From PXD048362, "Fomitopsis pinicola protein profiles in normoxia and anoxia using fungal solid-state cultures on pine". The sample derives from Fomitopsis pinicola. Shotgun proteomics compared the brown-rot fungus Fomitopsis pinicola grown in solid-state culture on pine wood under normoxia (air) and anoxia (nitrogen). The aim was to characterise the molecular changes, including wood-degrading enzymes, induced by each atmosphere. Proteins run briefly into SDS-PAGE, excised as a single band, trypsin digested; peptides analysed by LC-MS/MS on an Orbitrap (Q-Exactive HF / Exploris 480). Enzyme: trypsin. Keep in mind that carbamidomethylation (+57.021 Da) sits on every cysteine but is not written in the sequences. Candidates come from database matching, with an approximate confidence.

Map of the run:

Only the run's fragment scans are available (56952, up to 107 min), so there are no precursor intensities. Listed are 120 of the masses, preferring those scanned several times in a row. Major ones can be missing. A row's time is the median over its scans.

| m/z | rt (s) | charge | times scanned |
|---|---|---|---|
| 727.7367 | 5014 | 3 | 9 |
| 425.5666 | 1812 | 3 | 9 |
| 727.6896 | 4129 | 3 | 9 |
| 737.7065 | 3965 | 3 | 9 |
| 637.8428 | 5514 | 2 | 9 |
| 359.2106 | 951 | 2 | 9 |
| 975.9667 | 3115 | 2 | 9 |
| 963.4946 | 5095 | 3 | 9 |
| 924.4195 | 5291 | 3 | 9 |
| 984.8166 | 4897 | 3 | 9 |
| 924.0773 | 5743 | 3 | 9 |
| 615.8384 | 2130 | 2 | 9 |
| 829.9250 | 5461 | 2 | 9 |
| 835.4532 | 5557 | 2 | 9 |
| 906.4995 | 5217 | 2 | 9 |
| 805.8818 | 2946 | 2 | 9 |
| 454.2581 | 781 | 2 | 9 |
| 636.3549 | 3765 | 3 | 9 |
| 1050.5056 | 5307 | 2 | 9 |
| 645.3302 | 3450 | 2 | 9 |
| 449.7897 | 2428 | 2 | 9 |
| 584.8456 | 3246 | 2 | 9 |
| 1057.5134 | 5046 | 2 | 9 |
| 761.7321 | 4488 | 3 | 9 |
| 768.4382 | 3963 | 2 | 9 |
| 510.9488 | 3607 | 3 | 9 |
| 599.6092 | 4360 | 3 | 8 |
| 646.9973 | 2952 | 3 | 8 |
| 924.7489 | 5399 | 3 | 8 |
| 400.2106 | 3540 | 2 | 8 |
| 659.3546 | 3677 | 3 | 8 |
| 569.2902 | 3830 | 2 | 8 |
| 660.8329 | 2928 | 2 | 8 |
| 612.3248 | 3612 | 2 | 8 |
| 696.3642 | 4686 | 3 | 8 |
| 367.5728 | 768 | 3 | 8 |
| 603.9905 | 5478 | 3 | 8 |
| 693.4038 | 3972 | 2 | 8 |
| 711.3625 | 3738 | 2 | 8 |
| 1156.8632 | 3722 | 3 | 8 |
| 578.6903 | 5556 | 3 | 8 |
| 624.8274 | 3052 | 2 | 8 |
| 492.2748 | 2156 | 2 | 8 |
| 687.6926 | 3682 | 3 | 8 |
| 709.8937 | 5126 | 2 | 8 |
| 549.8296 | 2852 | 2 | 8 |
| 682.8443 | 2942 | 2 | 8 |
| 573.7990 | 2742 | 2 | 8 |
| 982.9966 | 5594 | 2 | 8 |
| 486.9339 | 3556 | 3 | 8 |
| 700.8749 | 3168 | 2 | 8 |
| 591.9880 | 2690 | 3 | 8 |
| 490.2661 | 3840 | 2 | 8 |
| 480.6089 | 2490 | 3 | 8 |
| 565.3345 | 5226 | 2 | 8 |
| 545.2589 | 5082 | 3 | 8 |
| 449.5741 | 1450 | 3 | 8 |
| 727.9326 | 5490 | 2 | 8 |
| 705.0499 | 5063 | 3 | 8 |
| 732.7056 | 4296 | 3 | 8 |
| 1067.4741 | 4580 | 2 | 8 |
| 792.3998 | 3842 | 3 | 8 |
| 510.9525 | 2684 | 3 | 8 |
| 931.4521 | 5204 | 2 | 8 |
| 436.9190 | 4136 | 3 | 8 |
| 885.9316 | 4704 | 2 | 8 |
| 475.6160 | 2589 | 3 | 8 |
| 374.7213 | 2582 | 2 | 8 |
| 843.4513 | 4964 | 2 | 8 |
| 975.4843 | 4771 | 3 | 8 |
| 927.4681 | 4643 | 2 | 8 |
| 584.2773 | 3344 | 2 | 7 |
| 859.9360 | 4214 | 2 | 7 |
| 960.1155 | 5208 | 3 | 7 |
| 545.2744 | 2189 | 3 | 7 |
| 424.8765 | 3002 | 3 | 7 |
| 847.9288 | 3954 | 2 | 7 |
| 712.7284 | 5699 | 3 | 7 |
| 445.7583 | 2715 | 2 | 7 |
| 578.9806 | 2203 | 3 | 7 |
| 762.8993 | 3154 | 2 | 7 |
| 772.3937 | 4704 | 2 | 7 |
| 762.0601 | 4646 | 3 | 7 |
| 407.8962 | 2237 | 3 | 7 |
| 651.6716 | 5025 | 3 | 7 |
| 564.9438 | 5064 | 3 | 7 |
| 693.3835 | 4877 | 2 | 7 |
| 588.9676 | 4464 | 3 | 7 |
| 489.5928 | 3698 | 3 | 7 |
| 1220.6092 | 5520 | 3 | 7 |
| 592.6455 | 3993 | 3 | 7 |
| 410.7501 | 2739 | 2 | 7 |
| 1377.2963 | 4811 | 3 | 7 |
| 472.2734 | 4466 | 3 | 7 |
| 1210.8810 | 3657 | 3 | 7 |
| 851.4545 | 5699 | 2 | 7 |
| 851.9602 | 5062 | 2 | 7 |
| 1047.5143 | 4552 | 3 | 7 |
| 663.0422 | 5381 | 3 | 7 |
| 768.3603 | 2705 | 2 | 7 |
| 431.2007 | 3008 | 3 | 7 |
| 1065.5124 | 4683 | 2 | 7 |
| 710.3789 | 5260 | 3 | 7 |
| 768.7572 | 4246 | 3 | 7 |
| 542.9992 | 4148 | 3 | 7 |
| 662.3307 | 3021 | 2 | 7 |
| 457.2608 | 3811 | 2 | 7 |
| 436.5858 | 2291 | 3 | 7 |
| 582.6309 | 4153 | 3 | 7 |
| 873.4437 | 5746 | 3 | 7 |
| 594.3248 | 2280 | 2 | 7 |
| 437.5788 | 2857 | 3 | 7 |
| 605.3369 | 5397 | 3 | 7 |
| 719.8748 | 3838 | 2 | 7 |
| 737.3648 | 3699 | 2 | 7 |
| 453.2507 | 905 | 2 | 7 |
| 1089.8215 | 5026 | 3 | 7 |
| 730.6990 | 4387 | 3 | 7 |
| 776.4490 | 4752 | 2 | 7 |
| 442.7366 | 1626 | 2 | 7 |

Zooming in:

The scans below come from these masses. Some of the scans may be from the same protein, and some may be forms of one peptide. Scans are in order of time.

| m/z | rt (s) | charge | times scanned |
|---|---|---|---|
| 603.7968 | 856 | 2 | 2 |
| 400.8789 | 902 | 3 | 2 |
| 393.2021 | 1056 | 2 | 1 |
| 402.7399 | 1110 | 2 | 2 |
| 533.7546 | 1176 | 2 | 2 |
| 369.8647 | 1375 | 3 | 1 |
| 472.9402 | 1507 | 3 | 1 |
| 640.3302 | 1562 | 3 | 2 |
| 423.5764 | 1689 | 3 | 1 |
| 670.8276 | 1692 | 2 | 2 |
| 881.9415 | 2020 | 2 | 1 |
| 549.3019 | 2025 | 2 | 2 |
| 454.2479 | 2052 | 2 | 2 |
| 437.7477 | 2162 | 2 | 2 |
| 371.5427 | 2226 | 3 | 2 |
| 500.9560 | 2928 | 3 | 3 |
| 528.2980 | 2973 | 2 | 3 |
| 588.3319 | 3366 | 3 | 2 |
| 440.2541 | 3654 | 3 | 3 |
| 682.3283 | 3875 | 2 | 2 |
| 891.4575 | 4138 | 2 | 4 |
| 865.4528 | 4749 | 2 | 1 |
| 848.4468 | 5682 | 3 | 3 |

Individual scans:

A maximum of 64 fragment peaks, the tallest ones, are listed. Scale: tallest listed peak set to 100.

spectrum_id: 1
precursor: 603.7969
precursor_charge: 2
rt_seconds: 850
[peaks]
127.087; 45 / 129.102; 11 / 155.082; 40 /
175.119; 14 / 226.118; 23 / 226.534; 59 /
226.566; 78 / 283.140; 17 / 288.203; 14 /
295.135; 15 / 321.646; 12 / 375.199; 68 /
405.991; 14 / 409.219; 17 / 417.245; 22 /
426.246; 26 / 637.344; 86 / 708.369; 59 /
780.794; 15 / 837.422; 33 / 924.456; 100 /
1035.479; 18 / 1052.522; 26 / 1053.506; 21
Hits: {"GPQSEAPNPGPR": 0.99}
Protein: T-complex protein 1 subunit eta (FOMPIDRAFT_1022404, S8EJD8, Fomitopsis schrenkii)
Assigned peaks: 924.456 y9, 637.344 y6, 127.087 a2, 155.082 b2, 837.422 y8, 426.246 y4, 1052.522 y10, 226.118 PQ internal, 1035.479 y10-NH3, 409.219 y4-NH3, 283.140 b3, 175.119 y1

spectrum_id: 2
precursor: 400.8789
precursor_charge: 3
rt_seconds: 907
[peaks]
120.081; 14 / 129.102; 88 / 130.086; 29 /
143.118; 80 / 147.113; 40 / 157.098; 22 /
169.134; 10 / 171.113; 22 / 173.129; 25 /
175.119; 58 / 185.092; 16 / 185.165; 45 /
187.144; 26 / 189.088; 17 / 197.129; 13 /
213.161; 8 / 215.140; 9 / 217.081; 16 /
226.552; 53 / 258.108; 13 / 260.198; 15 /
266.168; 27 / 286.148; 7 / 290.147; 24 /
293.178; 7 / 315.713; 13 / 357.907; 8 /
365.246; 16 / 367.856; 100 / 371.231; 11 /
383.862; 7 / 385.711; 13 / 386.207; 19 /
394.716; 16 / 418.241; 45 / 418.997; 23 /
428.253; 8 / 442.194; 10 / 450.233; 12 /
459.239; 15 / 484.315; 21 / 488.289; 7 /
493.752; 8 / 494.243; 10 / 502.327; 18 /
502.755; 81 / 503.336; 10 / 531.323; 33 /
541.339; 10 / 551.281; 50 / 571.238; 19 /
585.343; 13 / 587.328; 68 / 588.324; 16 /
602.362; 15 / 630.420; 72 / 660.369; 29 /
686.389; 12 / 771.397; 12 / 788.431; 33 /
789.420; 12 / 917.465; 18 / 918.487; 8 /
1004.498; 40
Hits: {"VPSEQEIKDR": 0.99}
Protein: 5-methyltetrahydropteroyltriglutamate--homocysteine S-methyltransferase (FOMPIDRAFT_1022298, S8EFF6, Fomitopsis schrenkii)
Assigned peaks: 367.856 y9+++, 502.755 y8++, 175.119 y1, 551.281 y9++, 418.241 y3, 1004.498 y8, 788.431 y6, 531.323 y4, 660.369 y5, 266.168 y4++, 290.147 y2, 571.238 PSEQE internal, 386.207 y6-NH3++, 917.465 y7, 394.716 y6++, 459.239 y7++, 197.129 b2, 385.711 y6-H2O++, 771.397 y6-NH3, 450.233 y7-H2O++, 371.231 EIK internal, 494.243 y8-NH3++, 442.194 PSEQ internal, 169.134 a2, 493.752 y8-H2O++

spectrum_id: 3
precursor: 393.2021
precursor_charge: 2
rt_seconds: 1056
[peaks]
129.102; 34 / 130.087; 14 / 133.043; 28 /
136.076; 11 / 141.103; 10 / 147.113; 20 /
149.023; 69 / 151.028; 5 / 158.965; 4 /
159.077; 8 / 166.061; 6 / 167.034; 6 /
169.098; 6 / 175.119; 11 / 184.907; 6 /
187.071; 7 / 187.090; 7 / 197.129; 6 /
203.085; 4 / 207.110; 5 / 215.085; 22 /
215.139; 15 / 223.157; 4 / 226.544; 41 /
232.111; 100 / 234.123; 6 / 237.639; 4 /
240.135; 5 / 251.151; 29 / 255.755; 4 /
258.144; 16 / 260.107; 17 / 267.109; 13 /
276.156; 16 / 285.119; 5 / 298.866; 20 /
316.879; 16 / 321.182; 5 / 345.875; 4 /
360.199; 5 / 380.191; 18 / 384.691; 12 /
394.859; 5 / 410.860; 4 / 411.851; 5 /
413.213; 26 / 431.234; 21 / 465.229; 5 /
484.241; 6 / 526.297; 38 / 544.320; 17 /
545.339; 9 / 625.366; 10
Hits: no reliable match

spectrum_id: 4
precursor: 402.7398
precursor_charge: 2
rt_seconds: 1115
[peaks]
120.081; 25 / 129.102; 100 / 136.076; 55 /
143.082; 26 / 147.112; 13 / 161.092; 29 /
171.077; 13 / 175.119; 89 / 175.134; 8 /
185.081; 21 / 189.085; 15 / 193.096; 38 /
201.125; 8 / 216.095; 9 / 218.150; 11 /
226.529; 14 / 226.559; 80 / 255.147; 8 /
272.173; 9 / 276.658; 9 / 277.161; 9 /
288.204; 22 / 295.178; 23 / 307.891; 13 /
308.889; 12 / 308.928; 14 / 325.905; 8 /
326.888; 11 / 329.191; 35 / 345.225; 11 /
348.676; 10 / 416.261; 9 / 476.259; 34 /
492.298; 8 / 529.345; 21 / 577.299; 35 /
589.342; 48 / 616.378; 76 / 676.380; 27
Hits: {"KSPFAVR": 0.90}
Protein: 5-methyltetrahydropteroyltriglutamate--homocysteine S-methyltransferase (FOMPIDRAFT_1022298, S8EFF6, Fomitopsis schrenkii)
Assigned peaks: 175.119 y1, 589.342 y5, 676.380 y6, 120.081 Imm-F, 295.178 y5++, 345.225 y3, 492.298 y4

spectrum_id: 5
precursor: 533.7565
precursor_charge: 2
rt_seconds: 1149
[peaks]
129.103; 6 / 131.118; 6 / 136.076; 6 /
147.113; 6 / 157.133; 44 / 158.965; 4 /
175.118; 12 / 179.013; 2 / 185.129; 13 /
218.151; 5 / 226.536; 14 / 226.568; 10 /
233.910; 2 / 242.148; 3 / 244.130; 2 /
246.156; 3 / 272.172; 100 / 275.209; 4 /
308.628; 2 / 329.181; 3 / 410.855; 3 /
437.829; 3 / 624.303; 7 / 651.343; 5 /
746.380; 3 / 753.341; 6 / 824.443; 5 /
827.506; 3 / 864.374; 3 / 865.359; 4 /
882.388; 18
Hits: {"ALEEYNEAK": 0.99}
Protein: 5-methyltetrahydropteroyltriglutamate--homocysteine S-methyltransferase (FOMPIDRAFT_1022298, S8EFF6, Fomitopsis schrenkii)
Assigned peaks: 157.133 a2, 882.388 y7, 185.129 b2, 624.303 y5, 753.341 y6, 129.103 y1-H2O, 136.076 Imm-Y, 147.113 y1, 218.151 y2, 865.359 y7-NH3, 864.374 y7-H2O, 329.181 y3-H2O

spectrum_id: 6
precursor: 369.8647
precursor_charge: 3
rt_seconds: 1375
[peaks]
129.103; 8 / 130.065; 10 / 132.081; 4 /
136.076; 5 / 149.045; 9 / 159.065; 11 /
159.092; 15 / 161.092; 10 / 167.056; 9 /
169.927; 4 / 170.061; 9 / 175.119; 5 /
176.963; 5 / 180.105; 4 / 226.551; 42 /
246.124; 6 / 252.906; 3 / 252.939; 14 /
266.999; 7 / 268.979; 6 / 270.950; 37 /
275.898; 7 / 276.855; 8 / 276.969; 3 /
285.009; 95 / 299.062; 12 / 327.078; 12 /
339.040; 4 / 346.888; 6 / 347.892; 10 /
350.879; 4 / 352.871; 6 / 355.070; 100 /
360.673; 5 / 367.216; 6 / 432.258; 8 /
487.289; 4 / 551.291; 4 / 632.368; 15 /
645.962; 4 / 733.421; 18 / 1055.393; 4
Hits: {"TSWTSLKER": 0.90}
Protein: 5-methyltetrahydropteroyltriglutamate--homocysteine S-methyltransferase (FOMPIDRAFT_1022298, S8EFF6, Fomitopsis schrenkii)
Assigned peaks: 733.421 y6, 159.092 Imm-W, 632.368 y5, 161.092 a2, 432.258 y3, 367.216 y6++, 175.119 y1

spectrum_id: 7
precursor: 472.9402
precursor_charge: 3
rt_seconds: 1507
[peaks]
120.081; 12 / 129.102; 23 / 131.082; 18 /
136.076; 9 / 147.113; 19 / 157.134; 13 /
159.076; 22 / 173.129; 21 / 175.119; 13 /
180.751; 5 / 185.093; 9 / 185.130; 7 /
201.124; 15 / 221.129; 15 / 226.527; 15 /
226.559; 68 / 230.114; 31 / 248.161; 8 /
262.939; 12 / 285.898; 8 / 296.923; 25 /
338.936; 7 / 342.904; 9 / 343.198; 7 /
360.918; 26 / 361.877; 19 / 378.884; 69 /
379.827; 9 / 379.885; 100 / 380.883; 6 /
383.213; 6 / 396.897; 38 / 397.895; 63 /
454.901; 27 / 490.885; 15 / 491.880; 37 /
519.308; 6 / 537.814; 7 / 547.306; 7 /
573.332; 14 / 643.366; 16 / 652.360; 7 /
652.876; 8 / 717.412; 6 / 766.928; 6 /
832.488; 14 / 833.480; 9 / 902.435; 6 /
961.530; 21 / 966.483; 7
Hits: {"ISAALEANKASITK": 0.99}
Protein: 5-methyltetrahydropteroyltriglutamate--homocysteine S-methyltransferase (FOMPIDRAFT_1022298, S8EFF6, Fomitopsis schrenkii)
Assigned peaks: 129.102 y1-H2O, 961.530 y9, 173.129 a2, 147.113 y1, 643.366 y13-H2O++, 201.124 b2, 573.332 y11++, 832.488 y8, 248.161 y2, 343.198 b4, 652.360 y13++, 537.814 y10++, 519.308 y5

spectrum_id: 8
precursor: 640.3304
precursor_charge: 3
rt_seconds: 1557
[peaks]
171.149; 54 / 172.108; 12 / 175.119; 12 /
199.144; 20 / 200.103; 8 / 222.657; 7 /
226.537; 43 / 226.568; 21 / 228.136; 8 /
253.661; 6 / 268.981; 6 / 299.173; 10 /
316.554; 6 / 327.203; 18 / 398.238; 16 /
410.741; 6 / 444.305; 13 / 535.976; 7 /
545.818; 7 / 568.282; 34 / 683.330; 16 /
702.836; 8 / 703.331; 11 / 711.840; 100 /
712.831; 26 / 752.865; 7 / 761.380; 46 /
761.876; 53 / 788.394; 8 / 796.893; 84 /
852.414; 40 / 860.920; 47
Hits: {"VVQAVGGSVQSTCSDIRR": 0.90}
Protein: T-complex protein 1 subunit eta (FOMPIDRAFT_1022404, S8EJD8, Fomitopsis schrenkii)
Assigned peaks: 711.840 y13++, 796.893 y15++, 171.149 a2, 761.876 y14++ M+1, 860.920 y16++, 761.380 y14++, 852.414 y16-NH3++, 199.144 b2, 327.203 b3, 398.238 b4, 683.330 y12++, 444.305 y3, 175.119 y1, 172.108 QA-CO internal, 703.331 y13-NH3++, 299.173 VQA internal, 200.103 QA internal, 702.836 y13-H2O++, 228.136 VQ internal, 222.657 y3++, 752.865 y14-NH3++

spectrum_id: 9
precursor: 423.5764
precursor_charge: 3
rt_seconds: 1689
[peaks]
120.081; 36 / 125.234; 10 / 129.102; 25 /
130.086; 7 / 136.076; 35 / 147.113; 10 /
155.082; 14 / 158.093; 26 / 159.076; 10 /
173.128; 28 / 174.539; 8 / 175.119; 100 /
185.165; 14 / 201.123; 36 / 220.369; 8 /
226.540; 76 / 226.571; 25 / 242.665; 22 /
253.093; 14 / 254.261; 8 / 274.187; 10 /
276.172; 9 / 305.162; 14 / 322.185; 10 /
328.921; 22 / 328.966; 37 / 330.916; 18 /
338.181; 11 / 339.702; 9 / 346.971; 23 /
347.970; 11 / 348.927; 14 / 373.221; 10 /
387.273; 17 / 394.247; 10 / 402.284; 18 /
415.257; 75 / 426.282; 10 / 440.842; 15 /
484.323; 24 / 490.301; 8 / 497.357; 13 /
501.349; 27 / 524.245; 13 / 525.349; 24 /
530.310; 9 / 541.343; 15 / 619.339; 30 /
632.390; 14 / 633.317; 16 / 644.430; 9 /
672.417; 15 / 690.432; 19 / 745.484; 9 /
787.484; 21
Hits: {"SLHDAIMVVKR": 0.99}
Protein: T-complex protein 1 subunit eta (FOMPIDRAFT_1022404, S8EJD8, Fomitopsis schrenkii)
Assigned peaks: 175.119 y1, 201.123 b2, 173.128 a2, 501.349 y4, 158.093 y1-NH3, 484.323 y4-NH3, 242.665 y4-NH3++, 402.284 y3, 632.390 y5, 524.245 b5, 338.181 b3

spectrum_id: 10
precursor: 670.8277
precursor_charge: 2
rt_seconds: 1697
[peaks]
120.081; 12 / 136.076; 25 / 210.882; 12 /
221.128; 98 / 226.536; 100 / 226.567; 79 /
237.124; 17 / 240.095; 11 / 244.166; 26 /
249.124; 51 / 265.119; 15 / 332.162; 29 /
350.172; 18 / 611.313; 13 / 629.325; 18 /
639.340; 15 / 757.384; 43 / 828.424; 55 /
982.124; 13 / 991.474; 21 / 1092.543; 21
Hits: {"TFTYAGAEQQPK": 0.99}
Protein: T-complex protein 1 subunit eta (FOMPIDRAFT_1022404, S8EJD8, Fomitopsis schrenkii)
Assigned peaks: 221.128 a2, 828.424 y8, 249.124 b2, 757.384 y7, 332.162 b3-H2O, 244.166 y2, 136.076 Imm-Y, 1092.543 y10, 991.474 y9, 350.172 b3, 629.325 y5, 237.124 TY-CO internal, 265.119 TY internal, 611.313 y5-H2O, 120.081 Imm-F

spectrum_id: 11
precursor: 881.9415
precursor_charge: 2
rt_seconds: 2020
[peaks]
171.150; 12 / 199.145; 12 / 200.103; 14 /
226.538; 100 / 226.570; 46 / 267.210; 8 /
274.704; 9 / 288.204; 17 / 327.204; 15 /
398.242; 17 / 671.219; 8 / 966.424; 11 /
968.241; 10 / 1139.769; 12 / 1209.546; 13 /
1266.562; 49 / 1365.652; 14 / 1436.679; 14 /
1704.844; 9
Compared with scan 8, the neutral mass is about 156.10 Da lighter. Shared peaks include that scan's b2, b3 and b4. Shifted by that mass: scan 8's y3 to 288.204 (y2 here).
Hits: {"VVQAVGGSVQSTCSDIR": 0.90}
Protein: T-complex protein 1 subunit eta (FOMPIDRAFT_1022404, S8EJD8, Fomitopsis schrenkii)
Assigned peaks: 1266.562 y12, 288.204 y2, 398.242 b4, 327.204 b3, 200.103 QA internal, 1365.652 y13, 1436.679 y14, 1209.546 y11, 171.150 a2, 199.145 b2, 966.424 y8

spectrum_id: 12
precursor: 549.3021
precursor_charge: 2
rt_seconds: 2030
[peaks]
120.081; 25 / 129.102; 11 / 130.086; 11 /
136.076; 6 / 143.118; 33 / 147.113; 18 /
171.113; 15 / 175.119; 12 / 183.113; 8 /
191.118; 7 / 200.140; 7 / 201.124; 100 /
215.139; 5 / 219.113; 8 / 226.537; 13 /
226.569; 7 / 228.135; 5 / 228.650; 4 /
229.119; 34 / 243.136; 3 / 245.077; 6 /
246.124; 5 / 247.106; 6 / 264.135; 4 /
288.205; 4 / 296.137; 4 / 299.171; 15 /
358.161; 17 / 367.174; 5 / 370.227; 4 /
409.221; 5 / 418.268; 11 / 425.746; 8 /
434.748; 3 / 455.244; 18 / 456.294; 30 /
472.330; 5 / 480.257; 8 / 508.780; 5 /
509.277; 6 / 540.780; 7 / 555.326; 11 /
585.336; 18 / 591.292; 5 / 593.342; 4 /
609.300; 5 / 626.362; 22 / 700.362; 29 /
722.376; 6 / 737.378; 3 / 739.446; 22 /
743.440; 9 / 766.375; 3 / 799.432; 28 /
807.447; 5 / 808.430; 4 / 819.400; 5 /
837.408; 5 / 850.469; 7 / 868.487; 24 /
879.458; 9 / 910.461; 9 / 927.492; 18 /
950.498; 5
Hits: {"AVQVDEPALR": 0.99}
Protein: 5-methyltetrahydropteroyltriglutamate--homocysteine S-methyltransferase (FOMPIDRAFT_1022298, S8EFF6, Fomitopsis schrenkii)
Assigned peaks: 143.118 a2, 456.294 y4, 700.362 y6, 799.432 y7, 455.244 y8-H2O++, 585.336 y5, 927.492 y8, 299.171 b3, 171.113 b2, 175.119 y1, 910.461 y8-NH3, 288.205 y2
Probable co-eluting peptide: DLELAHSAIK/2 at m/z 548.80, with 147.113 y1, 229.119 b2, 358.161 b3, 418.268 y4, 555.326 y5, 626.362 y6, 739.446 y7, 766.375 b7, 837.408 b8, 868.487 y8, 950.498 b9

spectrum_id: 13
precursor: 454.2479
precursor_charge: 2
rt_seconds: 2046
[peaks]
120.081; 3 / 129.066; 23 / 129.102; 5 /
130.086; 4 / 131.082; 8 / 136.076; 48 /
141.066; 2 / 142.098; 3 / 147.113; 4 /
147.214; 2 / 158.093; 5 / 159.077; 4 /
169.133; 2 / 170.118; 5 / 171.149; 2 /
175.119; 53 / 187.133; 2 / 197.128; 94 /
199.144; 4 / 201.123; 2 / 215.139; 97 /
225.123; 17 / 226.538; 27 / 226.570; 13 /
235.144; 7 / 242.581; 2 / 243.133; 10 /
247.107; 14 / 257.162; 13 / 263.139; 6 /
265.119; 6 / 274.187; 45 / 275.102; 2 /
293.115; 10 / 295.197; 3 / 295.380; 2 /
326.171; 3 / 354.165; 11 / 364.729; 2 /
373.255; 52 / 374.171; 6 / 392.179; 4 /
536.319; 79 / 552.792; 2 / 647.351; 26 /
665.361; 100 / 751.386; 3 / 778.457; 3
Hits: {"EIEYVVR": 0.99}
Protein: 5-methyltetrahydropteroyltriglutamate--homocysteine S-methyltransferase (FOMPIDRAFT_1022298, S8EFF6, Fomitopsis schrenkii)
Assigned peaks: 665.361 y5, 215.139 a2, 536.319 y4, 175.119 y1, 373.255 y3, 136.076 Imm-Y, 274.187 y2, 647.351 y5-H2O, 225.123 b2-H2O, 257.162 y2-NH3, 354.165 b3-H2O, 293.115 EY internal, 243.133 b2, 235.144 YV-CO internal, 374.171 EYV-H2O internal, 263.139 YV internal, 265.119 EY-CO internal, 158.093 y1-NH3, 392.179 EYV internal, 199.144 VV internal, 171.149 VV-CO internal, 275.102 EY-H2O internal

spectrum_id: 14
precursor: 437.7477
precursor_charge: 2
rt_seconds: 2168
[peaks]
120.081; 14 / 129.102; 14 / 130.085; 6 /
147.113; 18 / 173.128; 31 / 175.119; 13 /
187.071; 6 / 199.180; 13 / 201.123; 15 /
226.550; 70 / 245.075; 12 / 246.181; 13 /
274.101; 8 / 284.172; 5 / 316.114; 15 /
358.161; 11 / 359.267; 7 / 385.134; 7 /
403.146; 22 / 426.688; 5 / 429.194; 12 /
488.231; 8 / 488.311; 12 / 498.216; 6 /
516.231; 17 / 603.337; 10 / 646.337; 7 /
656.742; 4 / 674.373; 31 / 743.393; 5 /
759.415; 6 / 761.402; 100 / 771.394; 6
Hits: {"ISADELVK": 0.99}
Protein: 5-methyltetrahydropteroyltriglutamate--homocysteine S-methyltransferase (FOMPIDRAFT_1022298, S8EFF6, Fomitopsis schrenkii)
Assigned peaks: 761.402 y7, 674.373 y6, 173.128 a2, 403.146 SADE internal, 147.113 y1, 516.231 b5, 316.114 ADE internal, 201.123 b2, 129.102 y1-H2O, 246.181 y2, 488.311 y4, 245.075 DE internal, 358.161 DEL internal, 603.337 y5, 274.101 SAD internal, 359.267 y3, 130.085 y1-NH3, 187.071 AD internal, 498.216 b5-H2O, 743.393 y7-H2O

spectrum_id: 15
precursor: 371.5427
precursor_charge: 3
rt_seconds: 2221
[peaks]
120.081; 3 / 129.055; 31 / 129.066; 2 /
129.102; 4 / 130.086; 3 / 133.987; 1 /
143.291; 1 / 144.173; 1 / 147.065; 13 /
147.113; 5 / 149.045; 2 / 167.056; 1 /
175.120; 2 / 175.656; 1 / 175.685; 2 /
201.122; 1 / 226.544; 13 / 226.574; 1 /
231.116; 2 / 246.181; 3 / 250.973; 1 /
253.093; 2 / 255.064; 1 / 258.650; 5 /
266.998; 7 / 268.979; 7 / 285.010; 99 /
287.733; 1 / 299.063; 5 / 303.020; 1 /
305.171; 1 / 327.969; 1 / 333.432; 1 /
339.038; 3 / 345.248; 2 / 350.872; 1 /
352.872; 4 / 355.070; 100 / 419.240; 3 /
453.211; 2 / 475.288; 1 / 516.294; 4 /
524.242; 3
Compared with scan 9, this peptide measures about 156.10 Da lighter. The peaks in common include scan 9's b2 and b5. Moved by the same mass: scan 9's y3 to 246.181 (y2 here), y4 to 345.248 (y3 here).
Hits: {"SLHDAIMVVK": 0.90}
Protein: T-complex protein 1 subunit eta (FOMPIDRAFT_1022404, S8EJD8, Fomitopsis schrenkii)
Assigned peaks: 147.113 y1, 129.102 y1-H2O, 246.181 y2, 130.086 y1-NH3, 524.242 b5, 345.248 y3, 453.211 b4, 201.122 b2

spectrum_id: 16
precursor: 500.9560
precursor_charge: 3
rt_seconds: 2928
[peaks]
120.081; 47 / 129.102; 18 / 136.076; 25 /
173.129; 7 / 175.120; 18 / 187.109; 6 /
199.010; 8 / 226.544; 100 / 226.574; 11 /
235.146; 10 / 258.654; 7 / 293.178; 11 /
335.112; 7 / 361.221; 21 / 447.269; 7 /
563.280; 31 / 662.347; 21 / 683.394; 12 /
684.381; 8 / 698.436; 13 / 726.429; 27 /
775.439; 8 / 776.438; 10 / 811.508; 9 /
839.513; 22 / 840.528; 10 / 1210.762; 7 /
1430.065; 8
Hits: {"YVRPPILVSDVSR": 0.70, "YVRPPIIVSDVSR": 0.30}
Protein: 5-methyltetrahydropteroyltriglutamate--homocysteine S-methyltransferase (FOMPIDRAFT_1022298, S8EFF6, Fomitopsis schrenkii)
Assigned peaks for the leading candidate: 563.280 y5, 726.429 b6, 136.076 Imm-Y, 839.513 b7, 361.221 y3, 662.347 y6, 175.120 y1, 698.436 a6, 235.146 a2, 775.439 y7, 258.654 b4++

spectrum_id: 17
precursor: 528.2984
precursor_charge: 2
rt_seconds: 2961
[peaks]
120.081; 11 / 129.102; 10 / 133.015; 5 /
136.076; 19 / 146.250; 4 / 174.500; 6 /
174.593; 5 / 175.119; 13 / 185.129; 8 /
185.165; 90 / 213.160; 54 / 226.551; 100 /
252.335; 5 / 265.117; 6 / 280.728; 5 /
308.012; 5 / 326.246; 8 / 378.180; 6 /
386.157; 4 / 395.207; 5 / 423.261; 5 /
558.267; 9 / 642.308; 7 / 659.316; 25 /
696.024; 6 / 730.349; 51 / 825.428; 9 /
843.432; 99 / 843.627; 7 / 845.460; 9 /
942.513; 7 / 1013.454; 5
Hits: {"IVLATYYGR": 0.99}
Protein: 5-methyltetrahydropteroyltriglutamate--homocysteine S-methyltransferase (FOMPIDRAFT_1022298, S8EFF6, Fomitopsis schrenkii)
Assigned peaks: 843.432 y7, 185.165 a2, 213.160 b2, 730.349 y6, 659.316 y5, 136.076 Imm-Y, 175.119 y1, 558.267 y4, 825.428 y7-H2O, 185.129 LA internal, 326.246 b3, 942.513 y8, 265.117 TY internal, 378.180 y3-NH3, 395.207 y3

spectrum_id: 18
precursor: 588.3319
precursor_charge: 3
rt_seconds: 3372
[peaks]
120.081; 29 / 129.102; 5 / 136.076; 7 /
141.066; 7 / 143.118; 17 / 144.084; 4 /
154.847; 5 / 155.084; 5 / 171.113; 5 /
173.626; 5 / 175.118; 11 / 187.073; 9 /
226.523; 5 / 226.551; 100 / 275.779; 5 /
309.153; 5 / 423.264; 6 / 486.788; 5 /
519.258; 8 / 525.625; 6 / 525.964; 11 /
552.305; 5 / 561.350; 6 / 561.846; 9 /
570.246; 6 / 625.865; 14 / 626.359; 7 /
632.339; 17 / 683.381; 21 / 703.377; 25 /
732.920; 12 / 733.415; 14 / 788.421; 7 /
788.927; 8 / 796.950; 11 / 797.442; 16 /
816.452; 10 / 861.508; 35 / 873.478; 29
Hits: {"AVQVDEPALREGLPLR": 0.90}
Protein: 5-methyltetrahydropteroyltriglutamate--homocysteine S-methyltransferase (FOMPIDRAFT_1022298, S8EFF6, Fomitopsis schrenkii)
Assigned peaks: 683.381 y12++, 143.118 a2, 625.865 y11++, 733.415 y13++ M+1, 732.920 y13++, 175.118 y1, 796.950 y14++, 788.927 y14-NH3++ M+1, 788.421 y14-NH3++, 561.350 y10++, 171.113 b2

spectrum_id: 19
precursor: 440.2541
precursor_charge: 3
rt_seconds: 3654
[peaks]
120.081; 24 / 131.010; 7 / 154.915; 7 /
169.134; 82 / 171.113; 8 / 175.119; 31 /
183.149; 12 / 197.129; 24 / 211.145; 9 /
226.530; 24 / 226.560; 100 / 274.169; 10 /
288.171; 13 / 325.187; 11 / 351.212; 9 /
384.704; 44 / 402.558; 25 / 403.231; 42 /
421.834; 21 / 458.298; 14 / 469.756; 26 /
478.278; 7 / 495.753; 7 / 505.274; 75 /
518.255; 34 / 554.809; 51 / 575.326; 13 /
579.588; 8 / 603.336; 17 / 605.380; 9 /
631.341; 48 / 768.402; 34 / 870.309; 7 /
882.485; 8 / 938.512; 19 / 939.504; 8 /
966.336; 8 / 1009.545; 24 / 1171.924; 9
Hits: {"LPVAGLHIDLDR": 0.99}
Protein: 5-methyltetrahydropteroyltriglutamate--homocysteine S-methyltransferase (FOMPIDRAFT_1022298, S8EFF6, Fomitopsis schrenkii)
Assigned peaks: 169.134 PV-CO internal, 505.274 y9++, 554.809 y10++, 631.341 y5, 384.704 y6++, 403.231 y3, 518.255 y4, 768.402 y6, 175.119 y1, 469.756 y8++, 402.558 y11+++, 197.129 PV internal, 1009.545 y9, 938.512 y8, 603.336 y11++, 183.149 a2, 325.187 PVAG internal, 211.145 b2, 171.113 VA internal

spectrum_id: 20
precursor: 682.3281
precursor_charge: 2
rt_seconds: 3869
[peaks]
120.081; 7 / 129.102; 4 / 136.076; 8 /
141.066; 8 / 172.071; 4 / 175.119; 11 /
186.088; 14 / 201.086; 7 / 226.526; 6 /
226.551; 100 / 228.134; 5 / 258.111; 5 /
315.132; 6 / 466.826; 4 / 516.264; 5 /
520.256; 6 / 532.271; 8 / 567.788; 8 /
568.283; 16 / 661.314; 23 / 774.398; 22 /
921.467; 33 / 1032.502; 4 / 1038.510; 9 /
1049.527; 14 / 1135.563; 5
Hits: {"GGAEQFIEEVER": 0.99}
Protein: T-complex protein 1 subunit eta (FOMPIDRAFT_1022404, S8EJD8, Fomitopsis schrenkii)
Assigned peaks: 921.467 y7, 661.314 y5, 774.398 y6, 186.088 b3, 1049.527 y8, 175.119 y1, 532.271 y4, 201.086 AE internal, 120.081 Imm-F, 315.132 b4, 516.264 y8-H2O++, 1032.502 y8-NH3

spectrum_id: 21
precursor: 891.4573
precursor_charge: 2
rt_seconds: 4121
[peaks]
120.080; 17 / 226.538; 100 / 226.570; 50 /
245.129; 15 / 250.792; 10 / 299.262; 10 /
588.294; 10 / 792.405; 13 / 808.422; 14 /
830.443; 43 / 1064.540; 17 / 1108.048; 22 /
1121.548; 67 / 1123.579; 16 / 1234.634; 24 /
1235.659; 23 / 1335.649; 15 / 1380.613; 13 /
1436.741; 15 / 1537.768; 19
Hits: {"FPTTTIGSFPQTSEIR": 0.90}
Protein: 5-methyltetrahydropteroyltriglutamate--homocysteine S-methyltransferase (FOMPIDRAFT_1022298, S8EFF6, Fomitopsis schrenkii)
Assigned peaks: 1121.548 y10, 830.443 y7, 1234.634 y11, 1537.768 y14, 1064.540 y9, 120.080 Imm-F, 245.129 b2, 1436.741 y13, 588.294 y5-NH3

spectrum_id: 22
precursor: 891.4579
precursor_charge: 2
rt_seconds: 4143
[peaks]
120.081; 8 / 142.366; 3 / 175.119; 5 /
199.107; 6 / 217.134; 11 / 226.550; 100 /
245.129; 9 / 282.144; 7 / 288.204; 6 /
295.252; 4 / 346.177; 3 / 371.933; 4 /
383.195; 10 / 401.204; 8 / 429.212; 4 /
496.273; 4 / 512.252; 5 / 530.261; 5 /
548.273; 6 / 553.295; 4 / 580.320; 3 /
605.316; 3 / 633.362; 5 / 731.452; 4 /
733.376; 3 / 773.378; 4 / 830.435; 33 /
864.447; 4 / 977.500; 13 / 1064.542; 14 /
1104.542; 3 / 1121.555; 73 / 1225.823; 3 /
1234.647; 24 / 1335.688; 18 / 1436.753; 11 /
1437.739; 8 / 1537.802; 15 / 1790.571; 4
The same precursor as scan 21 and at about the same time. Recurring here: scan 21's b2, y7, y9, y10, y11, y13 and y14.
Hits: {"FPTTTIGSFPQTSEIR": 0.99}
Protein: 5-methyltetrahydropteroyltriglutamate--homocysteine S-methyltransferase (FOMPIDRAFT_1022298, S8EFF6, Fomitopsis schrenkii)
Assigned peaks: 1121.555 y10, 830.435 y7, 1234.647 y11, 1335.688 y12, 1537.802 y14, 1064.542 y9, 977.500 y8, 1436.753 y13, 217.134 a2, 245.129 b2, 120.081 Imm-F, 401.204 PTTT internal, 548.273 b5, 288.204 y2, 199.107 PT internal, 175.119 y1, 530.261 b5-H2O, 429.212 b4-H2O, 1104.542 y10-NH3, 733.376 y6, 605.316 y5, 346.177 b3

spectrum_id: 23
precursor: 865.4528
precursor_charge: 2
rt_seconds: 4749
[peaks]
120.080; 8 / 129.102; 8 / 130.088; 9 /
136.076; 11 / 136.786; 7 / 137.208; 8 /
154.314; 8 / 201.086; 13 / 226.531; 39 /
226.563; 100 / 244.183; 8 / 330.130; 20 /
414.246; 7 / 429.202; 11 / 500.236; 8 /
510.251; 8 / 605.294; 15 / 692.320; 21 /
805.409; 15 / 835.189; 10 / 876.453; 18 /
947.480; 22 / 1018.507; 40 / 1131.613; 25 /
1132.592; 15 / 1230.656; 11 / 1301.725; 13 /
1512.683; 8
Hits: {"AEEVAVLAAALSGSQDAK": 0.99}
Protein: 5-methyltetrahydropteroyltriglutamate--homocysteine S-methyltransferase (FOMPIDRAFT_1022298, S8EFF6, Fomitopsis schrenkii)
Assigned peaks: 1018.507 y11, 1131.613 y12, 947.480 y10, 692.320 y7, 330.130 b3, 876.453 y9, 805.409 y8, 605.294 y6, 201.086 b2, 1301.725 y14, 429.202 b4, 1230.656 y13, 130.088 y1-NH3, 129.102 y1-H2O, 500.236 b5

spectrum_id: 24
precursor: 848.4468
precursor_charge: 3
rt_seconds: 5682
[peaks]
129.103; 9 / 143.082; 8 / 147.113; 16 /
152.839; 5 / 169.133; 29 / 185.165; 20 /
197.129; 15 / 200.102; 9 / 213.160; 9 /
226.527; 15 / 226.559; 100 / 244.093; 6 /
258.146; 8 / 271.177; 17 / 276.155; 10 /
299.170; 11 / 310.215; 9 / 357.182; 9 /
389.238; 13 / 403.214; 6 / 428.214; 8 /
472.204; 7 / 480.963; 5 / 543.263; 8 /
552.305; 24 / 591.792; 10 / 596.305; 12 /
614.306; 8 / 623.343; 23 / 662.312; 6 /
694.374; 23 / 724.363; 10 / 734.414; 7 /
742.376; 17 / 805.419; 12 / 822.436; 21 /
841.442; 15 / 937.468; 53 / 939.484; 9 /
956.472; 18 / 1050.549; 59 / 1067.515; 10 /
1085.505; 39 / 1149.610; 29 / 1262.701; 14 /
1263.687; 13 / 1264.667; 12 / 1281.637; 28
Hits: {"AAGVESVQVDEPVLVLDQAAYLEK": 0.99}
Protein: 5-methyltetrahydropteroyltriglutamate--homocysteine S-methyltransferase (FOMPIDRAFT_1022298, S8EFF6, Fomitopsis schrenkii)
Assigned peaks: 1050.549 y9, 937.468 y8, 1085.505 b11, 1149.610 y10, 169.133 PV-CO internal, 1281.637 b13, 552.305 y4, 694.374 y6, 623.343 y5, 822.436 y7, 185.165 VL-CO internal, 956.472 b10, 742.376 b8, 271.177 a4, 147.113 y1, 841.442 b9, 197.129 PV internal, 1262.701 y11, 389.238 y3, 805.419 y7-NH3, 596.305 b7-H2O, 299.170 b4, 724.363 b8-H2O, 1067.515 b11-H2O, 276.155 y2, 213.160 VL internal, 310.215 PVL internal, 200.102 b3, 129.103 y1-H2O, 428.214 b5, 143.082 b2, 258.146 y2-H2O, 614.306 b7, 472.204 QVDE internal, 403.214 y7-NH3++, 244.093 DQ internal

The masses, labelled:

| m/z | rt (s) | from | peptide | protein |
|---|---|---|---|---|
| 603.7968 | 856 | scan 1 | GPQSEAPNPGPR | T-complex protein 1 subunit eta (S8EJD8) |
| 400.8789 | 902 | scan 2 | VPSEQEIKDR | 5-methyltetrahydropteroyltriglutamate--homocysteine S-methyltransferase (S8EFF6) |
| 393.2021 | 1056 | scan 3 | unknown | - |
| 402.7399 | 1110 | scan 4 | KSPFAVR | 5-methyltetrahydropteroyltriglutamate--homocysteine S-methyltransferase (S8EFF6) |
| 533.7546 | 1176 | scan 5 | ALEEYNEAK | 5-methyltetrahydropteroyltriglutamate--homocysteine S-methyltransferase (S8EFF6) |
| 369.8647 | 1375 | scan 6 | TSWTSLKER | 5-methyltetrahydropteroyltriglutamate--homocysteine S-methyltransferase (S8EFF6) |
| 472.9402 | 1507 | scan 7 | ISAALEANKASITK | 5-methyltetrahydropteroyltriglutamate--homocysteine S-methyltransferase (S8EFF6) |
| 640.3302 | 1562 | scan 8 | VVQAVGGSVQSTCSDIRR | T-complex protein 1 subunit eta (S8EJD8) |
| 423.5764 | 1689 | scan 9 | SLHDAIMVVKR | T-complex protein 1 subunit eta (S8EJD8) |
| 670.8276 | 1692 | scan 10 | TFTYAGAEQQPK | T-complex protein 1 subunit eta (S8EJD8) |
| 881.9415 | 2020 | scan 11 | VVQAVGGSVQSTCSDIR | T-complex protein 1 subunit eta (S8EJD8) |
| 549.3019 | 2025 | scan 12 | AVQVDEPALR | 5-methyltetrahydropteroyltriglutamate--homocysteine S-methyltransferase (S8EFF6) |
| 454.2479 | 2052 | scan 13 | EIEYVVR | 5-methyltetrahydropteroyltriglutamate--homocysteine S-methyltransferase (S8EFF6) |
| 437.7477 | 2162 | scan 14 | ISADELVK | 5-methyltetrahydropteroyltriglutamate--homocysteine S-methyltransferase (S8EFF6) |
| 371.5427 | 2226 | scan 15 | SLHDAIMVVK | T-complex protein 1 subunit eta (S8EJD8) |
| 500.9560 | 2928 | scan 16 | YVRPPILVSDVSR (I or L uncertain) | 5-methyltetrahydropteroyltriglutamate--homocysteine S-methyltransferase (S8EFF6) |
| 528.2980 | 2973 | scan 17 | IVLATYYGR | 5-methyltetrahydropteroyltriglutamate--homocysteine S-methyltransferase (S8EFF6) |
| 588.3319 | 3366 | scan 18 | AVQVDEPALREGLPLR | 5-methyltetrahydropteroyltriglutamate--homocysteine S-methyltransferase (S8EFF6) |
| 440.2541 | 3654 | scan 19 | LPVAGLHIDLDR | 5-methyltetrahydropteroyltriglutamate--homocysteine S-methyltransferase (S8EFF6) |
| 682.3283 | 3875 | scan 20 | GGAEQFIEEVER | T-complex protein 1 subunit eta (S8EJD8) |
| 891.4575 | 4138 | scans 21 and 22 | FPTTTIGSFPQTSEIR | 5-methyltetrahydropteroyltriglutamate--homocysteine S-methyltransferase (S8EFF6) |
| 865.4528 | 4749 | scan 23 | AEEVAVLAAALSGSQDAK | 5-methyltetrahydropteroyltriglutamate--homocysteine S-methyltransferase (S8EFF6) |
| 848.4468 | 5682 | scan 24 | AAGVESVQVDEPVLVLDQAAYLEK | 5-methyltetrahydropteroyltriglutamate--homocysteine S-methyltransferase (S8EFF6) |

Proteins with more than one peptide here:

- Scans 1, 8, 9, 10, 11, 15 and 20: 7 peptides of T-complex protein 1 subunit eta (FOMPIDRAFT_1022404, S8EJD8, Fomitopsis schrenkii). These scans cover residues 225-236, 328-345, 382-404 and 529-540 of its 560 residues.
- Scans 2, 4, 5, 6, 7, 12, 13, 14, 16, 17, 18, 19, 21, 22, 23 and 24: 15 peptides of 5-methyltetrahydropteroyltriglutamate--homocysteine S-methyltransferase (FOMPIDRAFT_1022298, S8EFF6, Fomitopsis schrenkii). These scans cover residues 30-37, 45-53, 141-149, 201-224, 240-248, 259-270, 359-390, 417-423, 436-451, 474-480, 526-538, 605-620 and 708-717 of its 765 residues.